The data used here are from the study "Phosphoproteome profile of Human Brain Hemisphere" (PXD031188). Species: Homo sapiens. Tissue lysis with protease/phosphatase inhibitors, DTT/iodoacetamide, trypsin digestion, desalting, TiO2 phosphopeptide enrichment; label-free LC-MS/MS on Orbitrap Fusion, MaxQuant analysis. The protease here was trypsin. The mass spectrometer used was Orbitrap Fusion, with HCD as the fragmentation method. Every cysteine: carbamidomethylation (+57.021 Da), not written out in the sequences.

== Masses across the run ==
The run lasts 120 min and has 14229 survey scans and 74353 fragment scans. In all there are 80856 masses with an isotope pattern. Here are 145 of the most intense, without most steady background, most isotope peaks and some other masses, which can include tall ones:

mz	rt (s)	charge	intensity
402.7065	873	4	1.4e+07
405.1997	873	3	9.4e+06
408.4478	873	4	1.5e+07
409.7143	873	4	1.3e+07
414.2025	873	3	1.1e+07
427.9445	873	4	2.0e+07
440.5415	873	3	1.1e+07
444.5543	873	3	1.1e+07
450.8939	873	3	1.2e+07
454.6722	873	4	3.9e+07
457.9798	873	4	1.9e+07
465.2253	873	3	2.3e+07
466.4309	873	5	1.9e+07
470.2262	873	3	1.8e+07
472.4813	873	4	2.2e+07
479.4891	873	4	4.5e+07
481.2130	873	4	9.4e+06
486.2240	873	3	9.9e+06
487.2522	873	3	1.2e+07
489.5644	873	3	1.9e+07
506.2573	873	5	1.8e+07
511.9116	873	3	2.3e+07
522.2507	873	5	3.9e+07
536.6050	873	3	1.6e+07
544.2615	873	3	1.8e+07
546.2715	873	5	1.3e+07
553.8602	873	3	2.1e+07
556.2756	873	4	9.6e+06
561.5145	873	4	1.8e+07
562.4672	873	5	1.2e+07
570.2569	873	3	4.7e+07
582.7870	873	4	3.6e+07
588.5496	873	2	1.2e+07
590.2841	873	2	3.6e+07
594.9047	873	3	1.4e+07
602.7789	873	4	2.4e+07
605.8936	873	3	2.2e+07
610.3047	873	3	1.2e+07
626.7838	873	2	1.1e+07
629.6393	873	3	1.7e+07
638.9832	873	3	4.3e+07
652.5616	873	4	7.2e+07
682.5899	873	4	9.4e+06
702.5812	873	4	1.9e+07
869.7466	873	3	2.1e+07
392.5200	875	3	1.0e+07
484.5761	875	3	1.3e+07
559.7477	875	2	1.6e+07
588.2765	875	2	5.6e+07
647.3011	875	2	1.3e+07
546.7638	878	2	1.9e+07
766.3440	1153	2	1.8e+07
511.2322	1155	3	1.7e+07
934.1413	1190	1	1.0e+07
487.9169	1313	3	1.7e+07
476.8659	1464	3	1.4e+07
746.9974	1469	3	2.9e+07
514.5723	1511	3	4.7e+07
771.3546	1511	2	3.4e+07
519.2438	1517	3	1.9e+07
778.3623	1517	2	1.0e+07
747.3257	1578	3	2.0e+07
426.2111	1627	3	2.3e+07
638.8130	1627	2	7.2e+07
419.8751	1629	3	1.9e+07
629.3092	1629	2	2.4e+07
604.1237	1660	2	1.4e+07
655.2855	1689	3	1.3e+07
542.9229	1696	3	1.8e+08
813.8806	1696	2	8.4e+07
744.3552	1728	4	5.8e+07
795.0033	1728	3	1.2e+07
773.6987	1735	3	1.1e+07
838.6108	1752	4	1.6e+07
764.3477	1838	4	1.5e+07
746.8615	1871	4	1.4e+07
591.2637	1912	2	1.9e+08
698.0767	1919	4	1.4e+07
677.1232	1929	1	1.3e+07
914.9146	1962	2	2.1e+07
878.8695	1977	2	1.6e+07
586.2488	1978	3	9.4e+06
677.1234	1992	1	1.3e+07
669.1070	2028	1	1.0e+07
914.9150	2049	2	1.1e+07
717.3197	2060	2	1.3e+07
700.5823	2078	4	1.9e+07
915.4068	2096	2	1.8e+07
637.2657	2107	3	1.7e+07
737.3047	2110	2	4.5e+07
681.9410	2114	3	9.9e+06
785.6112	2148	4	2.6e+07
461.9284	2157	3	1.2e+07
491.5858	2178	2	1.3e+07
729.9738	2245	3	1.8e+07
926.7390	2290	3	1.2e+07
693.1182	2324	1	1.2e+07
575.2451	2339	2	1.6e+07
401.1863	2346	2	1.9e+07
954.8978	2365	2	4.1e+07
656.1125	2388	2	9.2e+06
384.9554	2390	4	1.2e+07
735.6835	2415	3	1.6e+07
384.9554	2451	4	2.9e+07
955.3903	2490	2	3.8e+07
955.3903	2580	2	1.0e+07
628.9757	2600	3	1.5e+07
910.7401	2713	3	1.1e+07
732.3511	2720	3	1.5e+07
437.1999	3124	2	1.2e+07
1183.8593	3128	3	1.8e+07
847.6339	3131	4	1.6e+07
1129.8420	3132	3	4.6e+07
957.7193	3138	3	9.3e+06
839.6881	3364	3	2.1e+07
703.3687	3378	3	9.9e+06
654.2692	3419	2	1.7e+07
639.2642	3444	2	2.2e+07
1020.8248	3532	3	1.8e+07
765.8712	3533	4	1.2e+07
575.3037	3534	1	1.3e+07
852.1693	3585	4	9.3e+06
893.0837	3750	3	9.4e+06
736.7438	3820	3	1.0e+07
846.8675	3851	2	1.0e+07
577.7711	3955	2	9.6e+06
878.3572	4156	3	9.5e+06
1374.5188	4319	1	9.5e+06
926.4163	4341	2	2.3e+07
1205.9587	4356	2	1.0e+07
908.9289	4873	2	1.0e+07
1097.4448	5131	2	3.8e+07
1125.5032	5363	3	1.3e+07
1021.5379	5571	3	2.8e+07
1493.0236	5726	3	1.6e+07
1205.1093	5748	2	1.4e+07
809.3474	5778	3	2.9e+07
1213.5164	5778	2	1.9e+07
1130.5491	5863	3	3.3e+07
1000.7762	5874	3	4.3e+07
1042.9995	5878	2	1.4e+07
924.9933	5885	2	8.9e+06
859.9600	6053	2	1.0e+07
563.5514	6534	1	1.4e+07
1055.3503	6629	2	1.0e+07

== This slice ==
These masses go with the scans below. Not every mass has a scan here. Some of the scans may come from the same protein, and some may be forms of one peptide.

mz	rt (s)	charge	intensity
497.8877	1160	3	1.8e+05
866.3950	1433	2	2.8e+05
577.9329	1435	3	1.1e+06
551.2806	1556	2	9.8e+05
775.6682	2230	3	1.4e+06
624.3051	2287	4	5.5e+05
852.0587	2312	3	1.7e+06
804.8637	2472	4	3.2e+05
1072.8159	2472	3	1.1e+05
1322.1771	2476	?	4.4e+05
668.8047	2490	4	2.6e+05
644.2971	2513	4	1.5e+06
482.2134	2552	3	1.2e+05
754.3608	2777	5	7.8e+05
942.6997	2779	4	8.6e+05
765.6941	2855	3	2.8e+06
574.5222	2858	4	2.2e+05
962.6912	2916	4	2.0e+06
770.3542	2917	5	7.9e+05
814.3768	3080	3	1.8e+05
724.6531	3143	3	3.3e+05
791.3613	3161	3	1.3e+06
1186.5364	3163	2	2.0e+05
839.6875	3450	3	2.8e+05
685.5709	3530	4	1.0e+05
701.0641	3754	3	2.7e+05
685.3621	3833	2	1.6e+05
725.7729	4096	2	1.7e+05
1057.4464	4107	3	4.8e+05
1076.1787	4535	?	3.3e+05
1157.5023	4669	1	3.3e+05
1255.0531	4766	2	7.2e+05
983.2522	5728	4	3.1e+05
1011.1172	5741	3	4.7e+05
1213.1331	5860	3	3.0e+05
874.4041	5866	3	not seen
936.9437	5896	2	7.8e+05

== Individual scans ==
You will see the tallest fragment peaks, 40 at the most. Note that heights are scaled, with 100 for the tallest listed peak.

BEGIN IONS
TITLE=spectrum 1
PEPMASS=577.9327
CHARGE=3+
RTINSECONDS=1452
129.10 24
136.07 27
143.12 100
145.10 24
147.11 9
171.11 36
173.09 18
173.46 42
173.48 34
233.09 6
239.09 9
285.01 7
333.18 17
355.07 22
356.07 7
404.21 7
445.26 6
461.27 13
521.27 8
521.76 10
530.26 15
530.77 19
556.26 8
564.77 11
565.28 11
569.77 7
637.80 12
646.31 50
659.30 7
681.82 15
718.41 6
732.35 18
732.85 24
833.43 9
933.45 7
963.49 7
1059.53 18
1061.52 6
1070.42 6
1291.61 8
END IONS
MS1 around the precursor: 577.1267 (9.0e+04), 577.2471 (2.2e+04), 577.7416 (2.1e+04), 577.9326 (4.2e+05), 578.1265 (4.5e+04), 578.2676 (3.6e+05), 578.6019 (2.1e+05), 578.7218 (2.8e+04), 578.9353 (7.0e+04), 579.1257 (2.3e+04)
Rank 1: AVTAYS[+79.9663]PEDEKKGEK [near certain, 99%]
Peak annotations:
143.12 → a2
646.31 → y11-98^2
171.11 → b2
136.07 → immonium Y
145.10 → int. TA-28
129.10 → y1-18
732.85 → y13-98^2 M+1
530.77 → y9^2 M+1
173.09 → int. TA
732.35 → y13-98^2
1059.53 → y9
333.18 → y3
681.82 → y12-98^2
530.26 → y9^2
461.27 → y4
564.77 → y10-98^2
521.76 → y9-17^2
147.11 → y1
833.43 → y7
521.27 → y9-18^2
1291.61 → y11-98
718.41 → y6

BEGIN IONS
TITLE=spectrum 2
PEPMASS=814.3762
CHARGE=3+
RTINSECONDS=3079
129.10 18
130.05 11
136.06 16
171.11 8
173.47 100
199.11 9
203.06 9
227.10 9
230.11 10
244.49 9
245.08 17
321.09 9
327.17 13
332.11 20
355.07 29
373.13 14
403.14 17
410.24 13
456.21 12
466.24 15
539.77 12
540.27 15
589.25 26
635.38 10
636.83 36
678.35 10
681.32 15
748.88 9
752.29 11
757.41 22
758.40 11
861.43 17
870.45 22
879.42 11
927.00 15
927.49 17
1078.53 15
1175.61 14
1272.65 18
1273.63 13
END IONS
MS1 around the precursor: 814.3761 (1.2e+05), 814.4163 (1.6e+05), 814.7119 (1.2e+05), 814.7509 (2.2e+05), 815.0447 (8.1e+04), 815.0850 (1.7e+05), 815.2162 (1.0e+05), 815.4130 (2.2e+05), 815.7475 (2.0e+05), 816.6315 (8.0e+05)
Rank 1: [+42.0106]-SSDASQGVITT[+79.9663]PPPPSMPHKER [very likely, 85%]
Peak annotations:
636.83 → y11^2
332.11 → b3
1272.65 → y11
403.14 → b4
927.49 → y17-98^2
540.27 → y9^2 M+1
1078.53 → y9
1175.61 → y10
539.77 → y9^2
130.05 → b1
678.35 → y12-98^2

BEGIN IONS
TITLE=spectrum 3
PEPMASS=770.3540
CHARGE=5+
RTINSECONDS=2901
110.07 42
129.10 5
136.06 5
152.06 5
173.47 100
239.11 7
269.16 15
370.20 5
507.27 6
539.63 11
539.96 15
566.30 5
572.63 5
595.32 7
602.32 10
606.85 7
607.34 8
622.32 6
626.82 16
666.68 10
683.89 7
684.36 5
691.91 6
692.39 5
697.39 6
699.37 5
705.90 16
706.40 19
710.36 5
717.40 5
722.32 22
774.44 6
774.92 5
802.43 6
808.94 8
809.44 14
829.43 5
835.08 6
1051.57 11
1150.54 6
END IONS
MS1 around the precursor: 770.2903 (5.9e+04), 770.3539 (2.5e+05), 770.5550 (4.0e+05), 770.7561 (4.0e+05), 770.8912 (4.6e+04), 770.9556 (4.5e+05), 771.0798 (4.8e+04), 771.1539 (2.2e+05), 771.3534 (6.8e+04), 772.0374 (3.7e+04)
Rank 1: AQGIRPRPPPAAPTHS[+79.9663]PSQS[+79.9663]PART[+79.9663]PPAS[+79.9663]PLHTHI [toss-up, 45%]; or AQGIRPRPPPAAPTHS[+79.9663]PS[+79.9663]QS[+79.9663]PARTPPAS[+79.9663]PLHTHI [long shot, 20%]; or AQGIRPRPPPAAPTHS[+79.9663]PS[+79.9663]QSPART[+79.9663]PPAS[+79.9663]PLHTHI [long shot, 10%]
Peak annotations (top candidate):
110.07 → immonium H
706.40 → b14^2 M+1
705.90 → b14^2
269.16 → y2
809.44 → b16-98^2 M+1
1051.57 → y10-98
808.94 → b16-98^2
607.34 → b12^2 M+1
239.11 → b3-18
606.85 → b12^2
697.39 → b14-17^2
774.44 → b15^2
370.20 → b4
717.40 → y6

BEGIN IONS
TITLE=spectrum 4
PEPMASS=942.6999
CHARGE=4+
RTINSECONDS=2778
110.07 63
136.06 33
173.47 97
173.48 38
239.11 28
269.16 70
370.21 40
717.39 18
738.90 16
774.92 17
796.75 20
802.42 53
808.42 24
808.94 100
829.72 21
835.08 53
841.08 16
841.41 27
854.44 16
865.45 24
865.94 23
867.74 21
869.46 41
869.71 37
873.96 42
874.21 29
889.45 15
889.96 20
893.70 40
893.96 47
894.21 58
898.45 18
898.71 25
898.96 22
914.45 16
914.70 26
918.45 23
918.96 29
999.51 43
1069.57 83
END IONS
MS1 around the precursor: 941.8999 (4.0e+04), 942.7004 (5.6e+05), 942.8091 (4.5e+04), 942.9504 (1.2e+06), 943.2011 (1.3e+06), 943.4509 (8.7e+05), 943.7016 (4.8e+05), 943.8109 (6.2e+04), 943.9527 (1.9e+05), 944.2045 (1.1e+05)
Rank 1: no reliable match

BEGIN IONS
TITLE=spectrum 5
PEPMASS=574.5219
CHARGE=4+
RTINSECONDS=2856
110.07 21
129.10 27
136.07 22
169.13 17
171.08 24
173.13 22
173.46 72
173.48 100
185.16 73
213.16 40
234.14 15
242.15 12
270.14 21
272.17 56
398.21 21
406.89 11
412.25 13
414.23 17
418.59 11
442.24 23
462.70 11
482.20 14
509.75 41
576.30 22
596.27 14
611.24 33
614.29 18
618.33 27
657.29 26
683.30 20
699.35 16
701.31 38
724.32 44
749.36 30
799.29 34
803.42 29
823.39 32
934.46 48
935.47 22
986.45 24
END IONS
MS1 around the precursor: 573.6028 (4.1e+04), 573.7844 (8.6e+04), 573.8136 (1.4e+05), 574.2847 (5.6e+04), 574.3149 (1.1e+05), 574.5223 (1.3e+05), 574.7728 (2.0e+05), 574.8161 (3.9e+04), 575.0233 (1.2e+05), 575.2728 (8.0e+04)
Rank 1: TDHGAEIVYKSPVVSGDTS[+79.9663]PR [very likely, 90%]; or TDHGAEIVYKSPVVSGDT[+79.9663]SPR [long shot, 10%]
Peak annotations (top candidate):
272.17 → y2
724.32 → b7
701.31 → y7-98
799.29 → y7
611.24 → b6
823.39 → b8
986.45 → b9
442.24 → y4-98
136.07 → immonium Y
110.07 → immonium H
614.29 → y6-98
699.35 → b13^2
482.20 → b5
412.25 → int. KSPV

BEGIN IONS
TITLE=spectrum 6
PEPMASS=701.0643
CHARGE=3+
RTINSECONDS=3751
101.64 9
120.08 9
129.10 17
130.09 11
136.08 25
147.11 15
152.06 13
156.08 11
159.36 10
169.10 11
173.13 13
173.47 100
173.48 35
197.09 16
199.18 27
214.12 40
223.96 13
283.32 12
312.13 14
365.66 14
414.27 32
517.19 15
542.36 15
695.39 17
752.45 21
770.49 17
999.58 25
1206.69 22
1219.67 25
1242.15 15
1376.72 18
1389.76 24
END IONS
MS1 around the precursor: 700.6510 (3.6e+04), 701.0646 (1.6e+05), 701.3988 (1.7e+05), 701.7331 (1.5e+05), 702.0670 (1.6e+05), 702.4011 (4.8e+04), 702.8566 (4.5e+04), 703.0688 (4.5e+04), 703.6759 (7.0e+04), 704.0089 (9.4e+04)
Rank 1: VNNASLIGLGYTQTLRPGVK [very likely, 90%]
Peak annotations:
214.12 → b2
136.08 → immonium Y
999.58 → y9
1219.67 → y11
1389.76 → y13
770.49 → y7
129.10 → y1-18
695.39 → y13^2
197.09 → b2-17
147.11 → y1
130.09 → y1-17

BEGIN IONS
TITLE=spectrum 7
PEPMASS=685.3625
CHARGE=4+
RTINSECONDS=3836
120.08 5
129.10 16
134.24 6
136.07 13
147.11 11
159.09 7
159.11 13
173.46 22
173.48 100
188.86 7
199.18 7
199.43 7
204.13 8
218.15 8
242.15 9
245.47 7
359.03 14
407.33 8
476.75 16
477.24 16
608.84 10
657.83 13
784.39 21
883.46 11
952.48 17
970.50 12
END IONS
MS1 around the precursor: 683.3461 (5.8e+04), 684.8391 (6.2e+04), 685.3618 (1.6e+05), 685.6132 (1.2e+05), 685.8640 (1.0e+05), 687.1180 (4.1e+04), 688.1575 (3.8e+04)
Rank 1: NSDRTPLVSVLLEGPPHS[+79.9663]GKTALAAK [toss-up, 40%]; or NSDRTPLVSVLLEGPPHSGKT[+79.9663]ALAAK [long shot, 20%]
Peak annotations (top candidate):
784.39 → b7
952.48 → b9-18
129.10 → y1-18
477.24 → b9-17^2
476.75 → b9-18^2
657.83 → y13^2
970.50 → b9
883.46 → b8
147.11 → y1
608.84 → y13-98^2
218.15 → y2

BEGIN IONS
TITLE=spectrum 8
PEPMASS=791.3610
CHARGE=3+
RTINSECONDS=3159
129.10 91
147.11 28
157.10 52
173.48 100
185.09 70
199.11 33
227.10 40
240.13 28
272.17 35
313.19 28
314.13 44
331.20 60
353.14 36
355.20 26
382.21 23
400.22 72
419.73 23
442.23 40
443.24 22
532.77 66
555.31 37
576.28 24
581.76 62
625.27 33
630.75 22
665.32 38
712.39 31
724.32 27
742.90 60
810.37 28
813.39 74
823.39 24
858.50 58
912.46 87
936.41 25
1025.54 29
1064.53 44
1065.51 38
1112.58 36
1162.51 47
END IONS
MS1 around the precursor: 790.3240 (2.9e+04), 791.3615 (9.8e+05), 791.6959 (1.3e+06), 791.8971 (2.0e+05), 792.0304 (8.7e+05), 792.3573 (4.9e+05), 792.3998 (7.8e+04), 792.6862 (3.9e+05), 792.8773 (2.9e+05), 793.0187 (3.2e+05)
Rank 1: SPEKIEEVLSPEGS[+79.9663]PSKS[+79.9663]PSK [very likely, 95%]
Peak annotations:
129.10 → y1-18
912.46 → b8
813.39 → b7
400.22 → y4-98
185.09 → b2
581.76 → y11-98^2
331.20 → y3
157.10 → a2
1162.51 → y11-98
314.13 → b3
227.10 → int. PE
442.23 → b4
555.31 → b5
1112.58 → b10
625.27 → y12-98^2
199.11 → int. PE-28
712.39 → y7-98
1025.54 → b9
313.19 → y3-18
810.37 → y7
147.11 → y1
355.20 → int. PEK
936.41 → y9-98
630.75 → y11^2

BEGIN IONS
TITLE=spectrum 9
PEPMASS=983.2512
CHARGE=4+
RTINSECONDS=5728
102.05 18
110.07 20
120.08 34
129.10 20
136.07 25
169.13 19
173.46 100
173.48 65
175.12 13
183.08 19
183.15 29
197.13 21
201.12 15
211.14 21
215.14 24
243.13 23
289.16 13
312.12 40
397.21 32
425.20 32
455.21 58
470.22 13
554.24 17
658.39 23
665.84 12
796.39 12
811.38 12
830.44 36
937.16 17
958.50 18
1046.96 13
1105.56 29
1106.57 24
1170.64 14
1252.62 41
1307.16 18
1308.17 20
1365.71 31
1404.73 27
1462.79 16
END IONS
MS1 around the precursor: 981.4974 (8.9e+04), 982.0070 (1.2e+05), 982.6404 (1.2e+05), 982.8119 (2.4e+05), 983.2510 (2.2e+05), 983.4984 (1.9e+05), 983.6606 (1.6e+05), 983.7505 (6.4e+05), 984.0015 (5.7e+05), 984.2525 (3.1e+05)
Rank 1: [-17.0265]-QAEIENPLEDPVTGDYVHKSVFIIFFQGDQLKNR [very likely, 90%]
Peak annotations:
455.21 → int. PLED
1252.62 → y10
312.12 → b3
830.44 → y7
120.08 → immonium F
397.21 → a4
425.20 → b4
1365.71 → y11
1105.56 → y9
183.15 → int. PL-28
1404.73 → y24^2
136.07 → immonium Y
215.14 → int. EI-28
658.39 → y5
243.13 → int. EI
197.13 → int. PV
211.14 → int. PL
110.07 → immonium H
169.13 → int. PV-28
183.08 → b2
958.50 → y8
102.05 → immonium E
554.24 → b5
201.12 → int. VT
289.16 → y2
470.22 → int. PVTGD
175.12 → y1

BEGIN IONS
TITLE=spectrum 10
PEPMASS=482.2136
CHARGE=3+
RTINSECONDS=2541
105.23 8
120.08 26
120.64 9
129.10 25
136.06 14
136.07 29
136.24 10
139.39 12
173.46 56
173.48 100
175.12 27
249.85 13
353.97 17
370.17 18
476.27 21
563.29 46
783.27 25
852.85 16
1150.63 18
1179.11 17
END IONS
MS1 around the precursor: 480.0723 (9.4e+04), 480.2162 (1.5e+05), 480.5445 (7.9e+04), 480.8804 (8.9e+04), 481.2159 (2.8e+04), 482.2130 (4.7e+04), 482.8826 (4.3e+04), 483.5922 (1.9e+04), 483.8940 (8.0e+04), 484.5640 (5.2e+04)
Rank 1: S[+79.9663]RSGEGEVSGLMR [toss-up, 45%]; or SRS[+79.9663]GEGEVSGLMR [toss-up, 45%]
Peak annotations (top candidate):
563.29 → y5
175.12 → y1
783.27 → b7
476.27 → y4

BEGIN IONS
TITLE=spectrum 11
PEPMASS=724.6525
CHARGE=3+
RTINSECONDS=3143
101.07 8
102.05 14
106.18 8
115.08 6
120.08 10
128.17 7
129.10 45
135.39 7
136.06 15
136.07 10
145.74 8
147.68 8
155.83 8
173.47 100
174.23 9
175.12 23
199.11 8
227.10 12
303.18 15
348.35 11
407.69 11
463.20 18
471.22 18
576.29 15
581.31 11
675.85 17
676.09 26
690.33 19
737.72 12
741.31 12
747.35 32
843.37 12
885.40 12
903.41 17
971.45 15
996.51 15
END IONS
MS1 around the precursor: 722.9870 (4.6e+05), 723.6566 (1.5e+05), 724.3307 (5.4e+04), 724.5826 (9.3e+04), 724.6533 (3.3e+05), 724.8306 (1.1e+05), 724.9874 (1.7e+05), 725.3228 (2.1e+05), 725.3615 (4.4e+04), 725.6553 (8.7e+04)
Rank 1: KPPEFEGGESLS[+79.9663]SGNLCQR [toss-up, 50%]; or KPPEFEGGESLSS[+79.9663]GNLCQR [long shot, 35%]
Peak annotations (top candidate):
747.35 → y6
175.12 → y1
690.33 → y5
463.20 → y3
471.22 → int. PPEF
903.41 → y8-98
971.45 → b9
576.29 → y4
303.18 → y2
102.05 → immonium E
581.31 → b5-18
120.08 → immonium F
101.07 → immonium Q

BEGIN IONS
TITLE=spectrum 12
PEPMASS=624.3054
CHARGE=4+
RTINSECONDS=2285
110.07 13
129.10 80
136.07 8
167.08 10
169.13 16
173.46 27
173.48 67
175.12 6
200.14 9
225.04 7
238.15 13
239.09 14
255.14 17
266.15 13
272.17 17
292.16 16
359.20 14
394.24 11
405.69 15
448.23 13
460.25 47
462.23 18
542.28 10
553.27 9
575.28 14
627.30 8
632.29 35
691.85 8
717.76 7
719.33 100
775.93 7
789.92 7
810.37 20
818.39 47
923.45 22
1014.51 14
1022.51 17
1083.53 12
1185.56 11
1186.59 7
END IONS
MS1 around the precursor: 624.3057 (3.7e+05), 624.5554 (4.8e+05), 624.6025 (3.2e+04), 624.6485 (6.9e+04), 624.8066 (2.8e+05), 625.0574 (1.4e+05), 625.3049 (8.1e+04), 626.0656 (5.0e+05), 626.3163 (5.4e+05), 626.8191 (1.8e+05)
Compared with scan 5, this peptide measures about 199.13 Da heavier. The peaks in common include that scan's y2. Shifted by that mass: that scan's b6 to 810.37 (b8 here), b7 to 923.45 (b9 here), b8 to 1022.51 (b10 here).
Rank 1: AKTDHGAEIVYKS[+79.9663]PVVSGDTSPR [near certain, 99%]
Peak annotations:
719.33 → y7
818.39 → y8
460.25 → y4
632.29 → y6
923.45 → b9
810.37 → b8
462.23 → b9^2
1022.51 → b10
255.14 → y2-17
272.17 → y2
292.16 → int. YK
405.69 → b8^2
1014.51 → y10
359.20 → y3
575.28 → y5
110.07 → immonium H
542.28 → y11-98^2
553.27 → b5
200.14 → b2
136.07 → immonium Y
691.85 → b13-98^2
789.92 → b15-98^2
175.12 → y1

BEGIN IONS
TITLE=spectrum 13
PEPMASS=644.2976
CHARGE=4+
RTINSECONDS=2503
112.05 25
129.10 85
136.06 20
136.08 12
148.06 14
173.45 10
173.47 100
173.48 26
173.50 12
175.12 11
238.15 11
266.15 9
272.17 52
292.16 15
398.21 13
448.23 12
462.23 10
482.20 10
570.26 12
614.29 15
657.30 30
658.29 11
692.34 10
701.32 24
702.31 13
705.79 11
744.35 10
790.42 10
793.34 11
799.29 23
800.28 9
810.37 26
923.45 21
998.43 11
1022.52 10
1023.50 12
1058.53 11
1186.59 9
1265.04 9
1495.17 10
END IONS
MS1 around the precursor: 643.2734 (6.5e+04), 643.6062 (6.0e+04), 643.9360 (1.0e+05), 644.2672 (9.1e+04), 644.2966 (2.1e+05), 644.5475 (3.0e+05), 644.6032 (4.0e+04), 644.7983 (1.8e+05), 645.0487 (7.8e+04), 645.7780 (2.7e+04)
Compared with scan 12, the neutral mass is about 79.97 Da heavier. Recurring here: scan 12's b8, b9, b9^2, b10, y1 and y2. Shifted by that mass: scan 12's y7 to 799.29.
Rank 1: AKTDHGAEIVYKS[+79.9663]PVVSGDTS[+79.9663]PR [likely, 80%]; or AKTDHGAEIVY[+79.9663]KSPVVSGDTS[+79.9663]PR [long shot, 5%]
Peak annotations (top candidate):
272.17 → y2
810.37 → b8
701.32 → y7-98
799.29 → y7
923.45 → b9
614.29 → y6-98
136.08 → immonium Y
793.34 → b8-17
175.12 → y1
1022.52 → b10
462.23 → b9^2

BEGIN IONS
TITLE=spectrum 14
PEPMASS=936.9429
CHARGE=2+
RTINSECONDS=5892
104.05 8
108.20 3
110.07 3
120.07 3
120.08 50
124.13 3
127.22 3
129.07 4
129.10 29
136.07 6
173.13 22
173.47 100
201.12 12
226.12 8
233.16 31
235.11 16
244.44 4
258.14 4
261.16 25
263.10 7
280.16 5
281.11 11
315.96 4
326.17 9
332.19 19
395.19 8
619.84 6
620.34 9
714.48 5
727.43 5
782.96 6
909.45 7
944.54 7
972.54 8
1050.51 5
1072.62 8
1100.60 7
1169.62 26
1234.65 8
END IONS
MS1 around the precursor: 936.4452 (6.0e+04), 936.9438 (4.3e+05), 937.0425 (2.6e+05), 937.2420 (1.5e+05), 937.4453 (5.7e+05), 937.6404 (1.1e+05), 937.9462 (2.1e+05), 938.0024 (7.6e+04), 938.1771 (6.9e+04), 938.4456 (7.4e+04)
Rank 1: FLALLREEGAS[+79.9663]PLDFD [very likely, 90%]
Peak annotations:
120.08 → immonium F
233.16 → a2
1169.62 → b11-98
261.16 → b2
332.19 → b3
281.11 → y2
326.17 → int. PLD
972.54 → b8
263.10 → y2-18
1100.60 → b10

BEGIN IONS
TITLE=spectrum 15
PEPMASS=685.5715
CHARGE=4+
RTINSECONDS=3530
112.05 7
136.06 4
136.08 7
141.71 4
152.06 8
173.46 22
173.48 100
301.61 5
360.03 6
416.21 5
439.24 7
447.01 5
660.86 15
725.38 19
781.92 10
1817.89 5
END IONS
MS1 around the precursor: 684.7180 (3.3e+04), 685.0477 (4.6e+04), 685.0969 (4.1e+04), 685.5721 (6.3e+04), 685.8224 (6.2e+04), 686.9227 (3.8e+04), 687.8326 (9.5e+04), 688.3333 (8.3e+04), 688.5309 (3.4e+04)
Rank 1: RNS[+79.9663]VGS[+79.9663]LDSTIEGSVISSPRPHQR [long shot, 15%]; or RNS[+79.9663]VGSLDS[+79.9663]TIEGSVISSPRPHQR [long shot, 15%]; or RNSVGS[+79.9663]LDS[+79.9663]TIEGSVISSPRPHQR [long shot, 10%]; or RNS[+79.9663]VGSLDST[+79.9663]IEGSVISSPRPHQR [long shot, 5%]
Peak annotations (top candidate):
725.38 → y13^2
660.86 → y12^2
781.92 → y14^2
439.24 → y7^2

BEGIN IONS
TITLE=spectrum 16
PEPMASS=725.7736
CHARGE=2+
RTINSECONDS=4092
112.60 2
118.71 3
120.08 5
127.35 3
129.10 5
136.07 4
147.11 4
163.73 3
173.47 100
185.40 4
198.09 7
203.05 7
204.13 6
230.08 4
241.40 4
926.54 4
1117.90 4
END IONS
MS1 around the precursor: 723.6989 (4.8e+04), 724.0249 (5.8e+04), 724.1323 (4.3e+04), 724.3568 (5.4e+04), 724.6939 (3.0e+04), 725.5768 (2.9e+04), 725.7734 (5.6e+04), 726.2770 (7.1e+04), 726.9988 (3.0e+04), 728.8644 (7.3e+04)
Rank 1: [+42.0106]-CNT[+79.9663]PTYCDLGK [toss-up, 45%]; or [+42.0106]-CNTPT[+79.9663]YCDLGK [long shot, 5%]
Peak annotations (top candidate):
203.05 → b1
204.13 → y2
129.10 → y1-18
147.11 → y1
136.07 → immonium Y

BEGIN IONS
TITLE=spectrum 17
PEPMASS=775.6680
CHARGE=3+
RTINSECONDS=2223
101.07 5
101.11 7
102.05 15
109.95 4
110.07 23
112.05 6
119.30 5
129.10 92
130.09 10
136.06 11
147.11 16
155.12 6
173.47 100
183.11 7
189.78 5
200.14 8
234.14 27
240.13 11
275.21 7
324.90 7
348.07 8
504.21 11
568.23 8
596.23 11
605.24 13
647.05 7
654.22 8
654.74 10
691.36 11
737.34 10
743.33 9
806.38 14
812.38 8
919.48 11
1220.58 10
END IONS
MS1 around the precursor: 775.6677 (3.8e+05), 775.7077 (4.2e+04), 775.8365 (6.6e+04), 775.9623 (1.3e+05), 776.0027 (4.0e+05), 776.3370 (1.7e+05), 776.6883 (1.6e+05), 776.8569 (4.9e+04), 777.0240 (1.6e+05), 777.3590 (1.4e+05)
Rank 1: KANDES[+79.9663]NEHSDVIDSQELSK [likely, 80%]; or KANDESNEHS[+79.9663]DVIDSQELSK [long shot, 10%]
Peak annotations (top candidate):
129.10 → y1-18
234.14 → y2
110.07 → immonium H
147.11 → y1
102.05 → immonium E
806.38 → y7
605.24 → b11-98^2
691.36 → y6
919.48 → y8
504.21 → b9-98^2
1220.58 → y11
130.09 → y1-17
654.22 → b11^2
200.14 → b2
183.11 → b2-17
101.11 → a1
101.07 → immonium Q

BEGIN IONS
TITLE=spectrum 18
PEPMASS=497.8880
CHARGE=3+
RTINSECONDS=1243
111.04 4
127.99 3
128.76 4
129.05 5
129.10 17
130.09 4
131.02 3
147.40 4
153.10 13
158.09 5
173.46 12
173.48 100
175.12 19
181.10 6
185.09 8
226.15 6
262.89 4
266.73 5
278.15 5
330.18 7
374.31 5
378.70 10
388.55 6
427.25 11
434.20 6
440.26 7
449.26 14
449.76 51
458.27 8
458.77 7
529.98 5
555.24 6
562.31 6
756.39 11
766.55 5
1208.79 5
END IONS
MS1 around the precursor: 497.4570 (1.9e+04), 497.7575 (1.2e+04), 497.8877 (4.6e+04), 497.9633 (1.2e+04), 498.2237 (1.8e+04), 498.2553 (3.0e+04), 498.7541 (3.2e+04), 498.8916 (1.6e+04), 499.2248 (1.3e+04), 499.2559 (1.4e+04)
Rank 1: T[+79.9663]PPSSGEPPKSGDR [likely, 80%]; or TPPSS[+79.9663]GEPPKSGDR [long shot, 5%]
Peak annotations (top candidate):
175.12 → y1
756.39 → y7
378.70 → y7^2
330.18 → y6^2
181.10 → b2-98
434.20 → y4
278.15 → b3-98
158.09 → y1-17

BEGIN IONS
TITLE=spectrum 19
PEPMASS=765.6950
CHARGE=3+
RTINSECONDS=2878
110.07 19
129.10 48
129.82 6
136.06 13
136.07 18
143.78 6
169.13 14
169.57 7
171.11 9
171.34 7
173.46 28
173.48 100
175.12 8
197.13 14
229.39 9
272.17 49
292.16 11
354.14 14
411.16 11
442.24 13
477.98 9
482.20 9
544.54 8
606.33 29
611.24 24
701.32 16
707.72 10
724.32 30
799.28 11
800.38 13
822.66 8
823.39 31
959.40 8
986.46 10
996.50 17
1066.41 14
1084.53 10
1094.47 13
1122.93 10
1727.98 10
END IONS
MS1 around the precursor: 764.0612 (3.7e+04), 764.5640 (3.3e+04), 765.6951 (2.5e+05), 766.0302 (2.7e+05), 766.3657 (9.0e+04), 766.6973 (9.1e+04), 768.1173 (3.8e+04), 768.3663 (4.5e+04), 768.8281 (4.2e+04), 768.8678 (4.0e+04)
The same neutral mass as scan 5, at another charge and at about the same time. The peaks in common include scan 5's b5, b6, b7, b8, b9 and y2.
Rank 1: TDHGAEIVYKSPVVSGDTS[+79.9663]PR [very likely, 95%]
Peak annotations:
272.17 → y2
823.39 → b8
724.32 → b7
606.33 → y12-98^2
611.24 → b6
110.07 → immonium H
136.07 → immonium Y
996.50 → y10-98
701.32 → y7-98
197.13 → int. PV
354.14 → b3
169.13 → int. PV-28
800.38 → y8-98
442.24 → y4-98
292.16 → int. YK
411.16 → b4
986.46 → b9
482.20 → b5
175.12 → y1

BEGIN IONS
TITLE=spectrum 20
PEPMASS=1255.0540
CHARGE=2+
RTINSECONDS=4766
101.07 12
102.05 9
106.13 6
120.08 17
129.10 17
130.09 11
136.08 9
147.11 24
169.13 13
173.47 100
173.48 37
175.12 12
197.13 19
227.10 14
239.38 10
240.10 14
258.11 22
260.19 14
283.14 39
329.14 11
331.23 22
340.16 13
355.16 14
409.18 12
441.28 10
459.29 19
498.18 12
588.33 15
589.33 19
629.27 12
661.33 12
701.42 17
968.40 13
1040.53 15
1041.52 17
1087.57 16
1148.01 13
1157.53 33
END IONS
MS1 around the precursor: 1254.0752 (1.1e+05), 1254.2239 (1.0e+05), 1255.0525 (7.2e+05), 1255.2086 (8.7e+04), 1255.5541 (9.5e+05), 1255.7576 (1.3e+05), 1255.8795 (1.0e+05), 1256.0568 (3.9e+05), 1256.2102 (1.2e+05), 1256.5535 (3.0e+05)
Rank 1: VPGQGSS[+79.9663]EDDLQEEEQIEQAIK [toss-up, 45%]; or VPGQGS[+79.9663]SEDDLQEEEQIEQAIK [toss-up, 45%]
Peak annotations (top candidate):
283.14 → int. PGQ
147.11 → y1
331.23 → y3
459.29 → y4
197.13 → b2
129.10 → y1-18
701.42 → y6
588.33 → y5
260.19 → y2
169.13 → a2
101.07 → immonium Q
329.14 → int. EQA
130.09 → y1-17
441.28 → y4-18
102.05 → immonium E

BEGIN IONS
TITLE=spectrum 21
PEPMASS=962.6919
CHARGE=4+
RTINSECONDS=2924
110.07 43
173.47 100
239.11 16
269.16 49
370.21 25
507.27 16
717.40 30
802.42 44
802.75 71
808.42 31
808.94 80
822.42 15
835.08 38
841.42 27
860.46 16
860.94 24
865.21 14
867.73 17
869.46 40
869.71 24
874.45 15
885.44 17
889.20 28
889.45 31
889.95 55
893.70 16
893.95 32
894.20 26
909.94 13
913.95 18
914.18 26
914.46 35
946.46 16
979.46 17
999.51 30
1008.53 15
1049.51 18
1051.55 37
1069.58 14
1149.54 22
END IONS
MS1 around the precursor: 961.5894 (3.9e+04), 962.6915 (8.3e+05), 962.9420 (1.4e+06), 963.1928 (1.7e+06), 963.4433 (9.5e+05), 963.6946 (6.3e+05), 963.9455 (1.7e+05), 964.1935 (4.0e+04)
Rank 1: no confident match

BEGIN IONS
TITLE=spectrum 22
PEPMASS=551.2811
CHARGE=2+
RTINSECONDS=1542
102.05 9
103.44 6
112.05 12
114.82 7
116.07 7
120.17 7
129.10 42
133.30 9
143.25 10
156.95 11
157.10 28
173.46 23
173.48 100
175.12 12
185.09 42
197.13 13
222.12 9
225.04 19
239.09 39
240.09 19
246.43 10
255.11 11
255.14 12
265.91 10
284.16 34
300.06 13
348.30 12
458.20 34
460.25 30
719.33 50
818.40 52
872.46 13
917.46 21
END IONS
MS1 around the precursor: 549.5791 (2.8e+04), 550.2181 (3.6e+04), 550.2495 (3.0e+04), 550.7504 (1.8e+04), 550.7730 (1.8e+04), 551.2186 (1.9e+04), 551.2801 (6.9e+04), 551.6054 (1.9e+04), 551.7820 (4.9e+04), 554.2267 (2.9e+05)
Compared with scan 12, this peptide measures about 1392.64 Da lighter. Recurring here: that scan's y1, y4, y7 and y8.
Rank 1: SPVVSGDTSPR [near certain, 99%]
Peak annotations:
818.40 → y8
719.33 → y7
185.09 → b2
284.16 → b3
460.25 → y4
157.10 → a2
917.46 → y9
175.12 → y1
255.14 → y2-17

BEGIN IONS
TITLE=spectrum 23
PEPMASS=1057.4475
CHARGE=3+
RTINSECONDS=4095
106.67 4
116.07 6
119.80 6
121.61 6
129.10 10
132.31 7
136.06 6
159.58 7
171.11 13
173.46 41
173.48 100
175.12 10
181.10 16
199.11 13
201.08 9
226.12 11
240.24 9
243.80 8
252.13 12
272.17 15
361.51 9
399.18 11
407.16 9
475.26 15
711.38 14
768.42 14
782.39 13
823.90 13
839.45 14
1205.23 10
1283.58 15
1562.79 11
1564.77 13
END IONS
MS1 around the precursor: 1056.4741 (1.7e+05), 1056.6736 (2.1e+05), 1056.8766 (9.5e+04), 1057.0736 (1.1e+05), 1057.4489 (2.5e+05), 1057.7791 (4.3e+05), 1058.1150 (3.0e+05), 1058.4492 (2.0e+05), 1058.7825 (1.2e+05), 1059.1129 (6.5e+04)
Rank 1: ST[+79.9663]PTAEAEEAGIGDT[+79.9663]PSLEDEAAGHVTQAR [long shot, 20%]; or S[+79.9663]TPTAEAEEAGIGDT[+79.9663]PSLEDEAAGHVTQAR [long shot, 10%]; or ST[+79.9663]PTAEAEEAGIGDTPS[+79.9663]LEDEAAGHVTQAR [long shot, 5%]
Peak annotations (top candidate):
1283.58 → y12
475.26 → y4
839.45 → y8
768.42 → y7
711.38 → y6
782.39 → y15-17^2
399.18 → int. PTAE
175.12 → y1

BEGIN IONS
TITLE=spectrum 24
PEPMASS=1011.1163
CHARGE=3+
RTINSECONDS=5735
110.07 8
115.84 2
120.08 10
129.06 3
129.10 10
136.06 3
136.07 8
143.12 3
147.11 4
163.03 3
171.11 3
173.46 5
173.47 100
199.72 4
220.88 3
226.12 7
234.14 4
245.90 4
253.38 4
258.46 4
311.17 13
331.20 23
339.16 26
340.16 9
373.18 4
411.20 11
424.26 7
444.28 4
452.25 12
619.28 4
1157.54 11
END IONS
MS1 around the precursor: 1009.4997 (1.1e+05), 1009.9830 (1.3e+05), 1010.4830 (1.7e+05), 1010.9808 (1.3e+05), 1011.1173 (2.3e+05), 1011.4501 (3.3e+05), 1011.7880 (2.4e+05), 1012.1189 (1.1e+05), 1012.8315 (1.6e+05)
Rank 1: [-17.0265]-QNLLAPQNAVS[+79.9663]SEETNDFKQET[+79.9663]LPSK [long shot, 20%]; or [-17.0265]-QNLLAPQNAVSS[+79.9663]EETNDFKQET[+79.9663]LPSK [long shot, 20%]; or [-17.0265]-QNLLAPQNAVS[+79.9663]S[+79.9663]EETNDFKQETLPSK [long shot, 15%]; or [-17.0265]-QNLLAPQNAVSSEET[+79.9663]NDFKQET[+79.9663]LPSK [long shot, 10%]
Peak annotations (top candidate):
339.16 → b3
331.20 → y3
311.17 → a3
452.25 → b4
1157.54 → y9
411.20 → int. APQN
129.10 → y1-18
120.08 → immonium F
424.26 → a4
147.11 → y1
444.28 → y4
234.14 → y2

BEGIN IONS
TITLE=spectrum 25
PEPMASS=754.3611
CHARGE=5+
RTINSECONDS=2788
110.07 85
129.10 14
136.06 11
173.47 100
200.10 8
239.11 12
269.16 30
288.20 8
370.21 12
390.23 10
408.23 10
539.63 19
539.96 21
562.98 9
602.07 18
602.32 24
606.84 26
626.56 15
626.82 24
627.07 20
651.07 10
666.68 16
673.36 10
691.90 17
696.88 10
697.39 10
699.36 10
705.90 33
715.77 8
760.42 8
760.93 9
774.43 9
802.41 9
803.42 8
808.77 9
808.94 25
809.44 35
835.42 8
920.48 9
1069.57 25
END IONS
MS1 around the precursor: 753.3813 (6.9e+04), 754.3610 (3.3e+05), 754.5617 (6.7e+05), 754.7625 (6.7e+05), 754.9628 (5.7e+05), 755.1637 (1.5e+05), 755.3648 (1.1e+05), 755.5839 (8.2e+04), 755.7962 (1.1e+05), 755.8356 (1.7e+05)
Rank 1: AQGIRPRPPPAAPTHS[+79.9663]PSQS[+79.9663]PART[+79.9663]PPASPLHTHI [long shot, 20%]; or AQGIRPRPPPAAPTHS[+79.9663]PSQS[+79.9663]PARTPPAS[+79.9663]PLHTHI [long shot, 15%]; or AQGIRPRPPPAAPTHS[+79.9663]PSQSPART[+79.9663]PPAS[+79.9663]PLHTHI [long shot, 10%]; or AQGIRPRPPPAAPTHS[+79.9663]PS[+79.9663]QS[+79.9663]PARTPPASPLHTHI [long shot, 5%]
Peak annotations (top candidate):
110.07 → immonium H
809.44 → b16-98^2 M+1
705.90 → b14^2
269.16 → y2
808.94 → b16-98^2
1069.57 → y10
239.11 → b3-18
370.21 → b4
390.23 → b7^2
774.43 → b15^2
200.10 → b2

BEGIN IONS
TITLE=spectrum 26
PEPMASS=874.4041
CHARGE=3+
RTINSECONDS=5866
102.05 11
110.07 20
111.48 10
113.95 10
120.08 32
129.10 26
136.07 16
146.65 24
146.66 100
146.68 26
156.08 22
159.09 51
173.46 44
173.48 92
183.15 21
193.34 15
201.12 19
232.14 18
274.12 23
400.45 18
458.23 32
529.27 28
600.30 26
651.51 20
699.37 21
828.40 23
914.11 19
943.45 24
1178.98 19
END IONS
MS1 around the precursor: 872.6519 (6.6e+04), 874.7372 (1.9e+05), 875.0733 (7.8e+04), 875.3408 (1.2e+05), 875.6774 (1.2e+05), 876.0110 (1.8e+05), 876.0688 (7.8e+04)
Rank 1: TGLCS[+79.9663]PEDNSLTPLLDEVAAPEGR [toss-up, 40%]; or TGLCSPEDNSLT[+79.9663]PLLDEVAAPEGR [long shot, 35%]; or TGLCSPEDNS[+79.9663]LTPLLDEVAAPEGR [long shot, 5%]
Peak annotations (top candidate):
458.23 → y4
529.27 → y5
600.30 → y6
943.45 → y9
699.37 → y7
232.14 → y2
102.05 → immonium E

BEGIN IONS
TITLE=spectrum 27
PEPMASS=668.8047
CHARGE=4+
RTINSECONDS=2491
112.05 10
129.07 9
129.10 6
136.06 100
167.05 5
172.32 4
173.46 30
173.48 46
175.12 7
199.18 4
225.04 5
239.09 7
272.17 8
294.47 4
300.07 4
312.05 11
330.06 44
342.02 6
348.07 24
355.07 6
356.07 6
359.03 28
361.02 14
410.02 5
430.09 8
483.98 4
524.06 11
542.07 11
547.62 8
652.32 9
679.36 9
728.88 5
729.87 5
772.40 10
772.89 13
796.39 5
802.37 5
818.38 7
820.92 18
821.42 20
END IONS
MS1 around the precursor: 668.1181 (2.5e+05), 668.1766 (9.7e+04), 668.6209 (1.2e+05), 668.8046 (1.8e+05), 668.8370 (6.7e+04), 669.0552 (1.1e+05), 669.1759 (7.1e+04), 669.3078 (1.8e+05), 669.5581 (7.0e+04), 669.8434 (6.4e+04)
Rank 1: QGEHLSNSTSAFSTRSDASGTNDFR [toss-up, 60%]
Peak annotations:
652.32 → b6
175.12 → y1
802.37 → b15^2

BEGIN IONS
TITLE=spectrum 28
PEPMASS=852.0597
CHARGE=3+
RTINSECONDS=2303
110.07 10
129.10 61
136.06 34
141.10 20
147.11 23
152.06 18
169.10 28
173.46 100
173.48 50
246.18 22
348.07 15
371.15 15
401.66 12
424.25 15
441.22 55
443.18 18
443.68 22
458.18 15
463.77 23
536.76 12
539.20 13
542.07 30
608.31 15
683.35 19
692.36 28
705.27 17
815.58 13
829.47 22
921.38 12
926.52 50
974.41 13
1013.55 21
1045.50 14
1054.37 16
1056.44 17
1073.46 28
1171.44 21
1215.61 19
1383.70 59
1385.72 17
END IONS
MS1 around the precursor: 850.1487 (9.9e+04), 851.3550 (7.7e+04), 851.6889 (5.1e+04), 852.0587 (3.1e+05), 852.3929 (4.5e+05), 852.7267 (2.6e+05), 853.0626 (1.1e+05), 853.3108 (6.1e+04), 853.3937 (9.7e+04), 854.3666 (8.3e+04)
Rank 1: RS[+79.9663]SQPS[+79.9663]PTAVPASDSPPTKQEVK [toss-up, 50%]; or RSS[+79.9663]QPS[+79.9663]PTAVPASDSPPTKQEVK [toss-up, 45%]
Peak annotations (top candidate):
129.10 → y1-18
1383.70 → y13
441.22 → b4-98
926.52 → y8
1073.46 → b10-98
169.10 → int. PA
692.36 → y13^2
463.77 → y8^2
147.11 → y1
829.47 → y7
246.18 → y2
1013.55 → y9
1171.44 → b10
141.10 → int. PA-28
683.35 → y13-18^2
1215.61 → y11
705.27 → b6-98
1054.37 → b9-18
371.15 → int. PASD
458.18 → int. PASDS
608.31 → y11^2
424.25 → int. PPTK
974.41 → b9-98
539.20 → b4
401.66 → b7-98^2

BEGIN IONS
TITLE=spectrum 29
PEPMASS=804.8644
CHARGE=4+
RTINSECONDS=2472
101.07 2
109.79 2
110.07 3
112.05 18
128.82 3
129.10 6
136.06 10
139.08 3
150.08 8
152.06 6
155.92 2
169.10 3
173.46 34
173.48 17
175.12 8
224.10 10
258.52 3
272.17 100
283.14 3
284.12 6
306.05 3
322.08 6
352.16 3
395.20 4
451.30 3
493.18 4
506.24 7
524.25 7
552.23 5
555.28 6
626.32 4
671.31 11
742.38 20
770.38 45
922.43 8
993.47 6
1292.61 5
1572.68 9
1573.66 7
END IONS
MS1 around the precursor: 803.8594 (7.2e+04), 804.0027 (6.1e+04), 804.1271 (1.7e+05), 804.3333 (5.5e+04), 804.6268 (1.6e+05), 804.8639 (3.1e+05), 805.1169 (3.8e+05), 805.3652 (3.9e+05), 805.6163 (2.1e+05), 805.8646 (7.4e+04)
Rank 1: STDRGPGVPGS[+79.9663]PGQPETSHPSQGPAEAPADPR [very likely, 85%]
Peak annotations:
272.17 → y2
770.38 → b8
742.38 → a8
671.31 → b7
922.43 → y18^2
175.12 → y1
506.24 → y15^3
993.47 → b11-98
322.08 → int. PGS[+79.9663]
555.28 → y5
284.12 → int. PAD
552.23 → int. PETSH
1292.61 → y13
626.32 → y6
283.14 → int. PGQ
169.10 → int. PA
110.07 → immonium H
101.07 → immonium Q

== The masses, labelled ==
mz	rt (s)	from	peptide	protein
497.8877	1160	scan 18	T[+79.9663]PPSSGEPPKSGDR (site uncertain)	MAPT
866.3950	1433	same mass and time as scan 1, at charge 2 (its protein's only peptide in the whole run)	AVTAYS[+79.9663]PEDEKKGEK	KIAA0513 (rests on one peptide)
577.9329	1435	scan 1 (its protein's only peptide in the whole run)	AVTAYS[+79.9663]PEDEKKGEK	KIAA0513 (rests on one peptide)
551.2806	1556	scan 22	SPVVSGDTSPR	MAPT
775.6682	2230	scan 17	KANDES[+79.9663]NEHSDVIDSQELSK (site uncertain)	SPP1
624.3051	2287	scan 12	AKTDHGAEIVYKS[+79.9663]PVVSGDTSPR	MAPT
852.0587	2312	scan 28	RS[+79.9663]SQPS[+79.9663]PTAVPASDSPPTKQEVK (site uncertain)	MAP7D1
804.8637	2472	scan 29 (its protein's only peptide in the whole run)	STDRGPGVPGS[+79.9663]PGQPETSHPSQGPAEAPADPR	KNDC1 (rests on one peptide)
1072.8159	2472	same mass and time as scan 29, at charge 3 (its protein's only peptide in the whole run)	STDRGPGVPGS[+79.9663]PGQPETSHPSQGPAEAPADPR	KNDC1 (rests on one peptide)
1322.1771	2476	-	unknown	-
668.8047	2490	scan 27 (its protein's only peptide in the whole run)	QGEHLSNSTSAFSTRSDASGTNDFR (uncertain)	PXDN, if the peptide is right (rests on one peptide)
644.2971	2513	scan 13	AKTDHGAEIVYKS[+79.9663]PVVSGDTS[+79.9663]PR (site uncertain)	MAPT
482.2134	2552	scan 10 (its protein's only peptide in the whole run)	S[+79.9663]RSGEGEVSGLMR (site uncertain)	TRIM28 (rests on one peptide)
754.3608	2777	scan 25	AQGIRPRPPPAAPTHS[+79.9663]PSQS[+79.9663]PART[+79.9663]PPASPLHTHI (only a guess)	CPNE5, if the peptide is right
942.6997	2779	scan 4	unknown	-
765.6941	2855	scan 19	TDHGAEIVYKSPVVSGDTS[+79.9663]PR	MAPT
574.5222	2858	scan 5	TDHGAEIVYKSPVVSGDTS[+79.9663]PR (site uncertain)	MAPT
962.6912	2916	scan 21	unknown	-
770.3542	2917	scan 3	AQGIRPRPPPAAPTHS[+79.9663]PSQS[+79.9663]PART[+79.9663]PPAS[+79.9663]PLHTHI (only a guess)	CPNE5, if the peptide is right
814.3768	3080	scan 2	[+42.0106]-SSDASQGVITT[+79.9663]PPPPSMPHKER	ADD3
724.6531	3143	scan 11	KPPEFEGGESLS[+79.9663]SGNLCQR (site uncertain)	MARK1
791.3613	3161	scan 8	SPEKIEEVLSPEGS[+79.9663]PSKS[+79.9663]PSK	ADD3
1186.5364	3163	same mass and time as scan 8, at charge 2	SPEKIEEVLSPEGS[+79.9663]PSKS[+79.9663]PSK	ADD3
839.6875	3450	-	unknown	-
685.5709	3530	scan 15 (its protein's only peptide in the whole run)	RNS[+79.9663]VGS[+79.9663]LDSTIEGSVISSPRPHQR (only a guess)	IQSEC2, if the peptide is right (rests on one peptide)
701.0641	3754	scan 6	VNNASLIGLGYTQTLRPGVK	VDAC3
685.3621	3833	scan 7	NSDRTPLVSVLLEGPPHS[+79.9663]GKTALAAK (only a guess)	NSF, if the peptide is right
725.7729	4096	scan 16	[+42.0106]-CNT[+79.9663]PTYCDLGK (only a guess)	VDAC3, if the peptide is right
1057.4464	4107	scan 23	ST[+79.9663]PTAEAEEAGIGDT[+79.9663]PSLEDEAAGHVTQAR (only a guess)	a variant or close relative of MAPT, if the peptide is right
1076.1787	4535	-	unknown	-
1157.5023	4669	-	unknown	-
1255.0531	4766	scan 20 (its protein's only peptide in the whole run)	VPGQGSS[+79.9663]EDDLQEEEQIEQAIK (site uncertain)	SCG2 (rests on one peptide)
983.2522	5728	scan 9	[-17.0265]-QAEIENPLEDPVTGDYVHKSVFIIFFQGDQLKNR	ATP6V0A1
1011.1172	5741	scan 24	[-17.0265]-QNLLAPQNAVS[+79.9663]SEETNDFKQET[+79.9663]LPSK (only a guess)	SPP1, if the peptide is right
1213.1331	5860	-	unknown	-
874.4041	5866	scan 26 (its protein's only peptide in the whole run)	TGLCS[+79.9663]PEDNSLTPLLDEVAAPEGR (site uncertain)	FAM171A2 (rests on one peptide)
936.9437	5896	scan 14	FLALLREEGAS[+79.9663]PLDFD	NSF

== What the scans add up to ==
- Scans 2 and 8: 2 peptides of Gamma-adducin (ADD3, Q9UEY8). These scans cover residues 2-23 and 664-684 of its 706 residues.
- Scans 5, 12, 13, 18, 19 and 22: 4 peptides of Microtubule-associated protein tau (MAPT, P10636). These scans cover residues 498-511 and 701-723 of its 758 residues. Scan 23 may belong here too.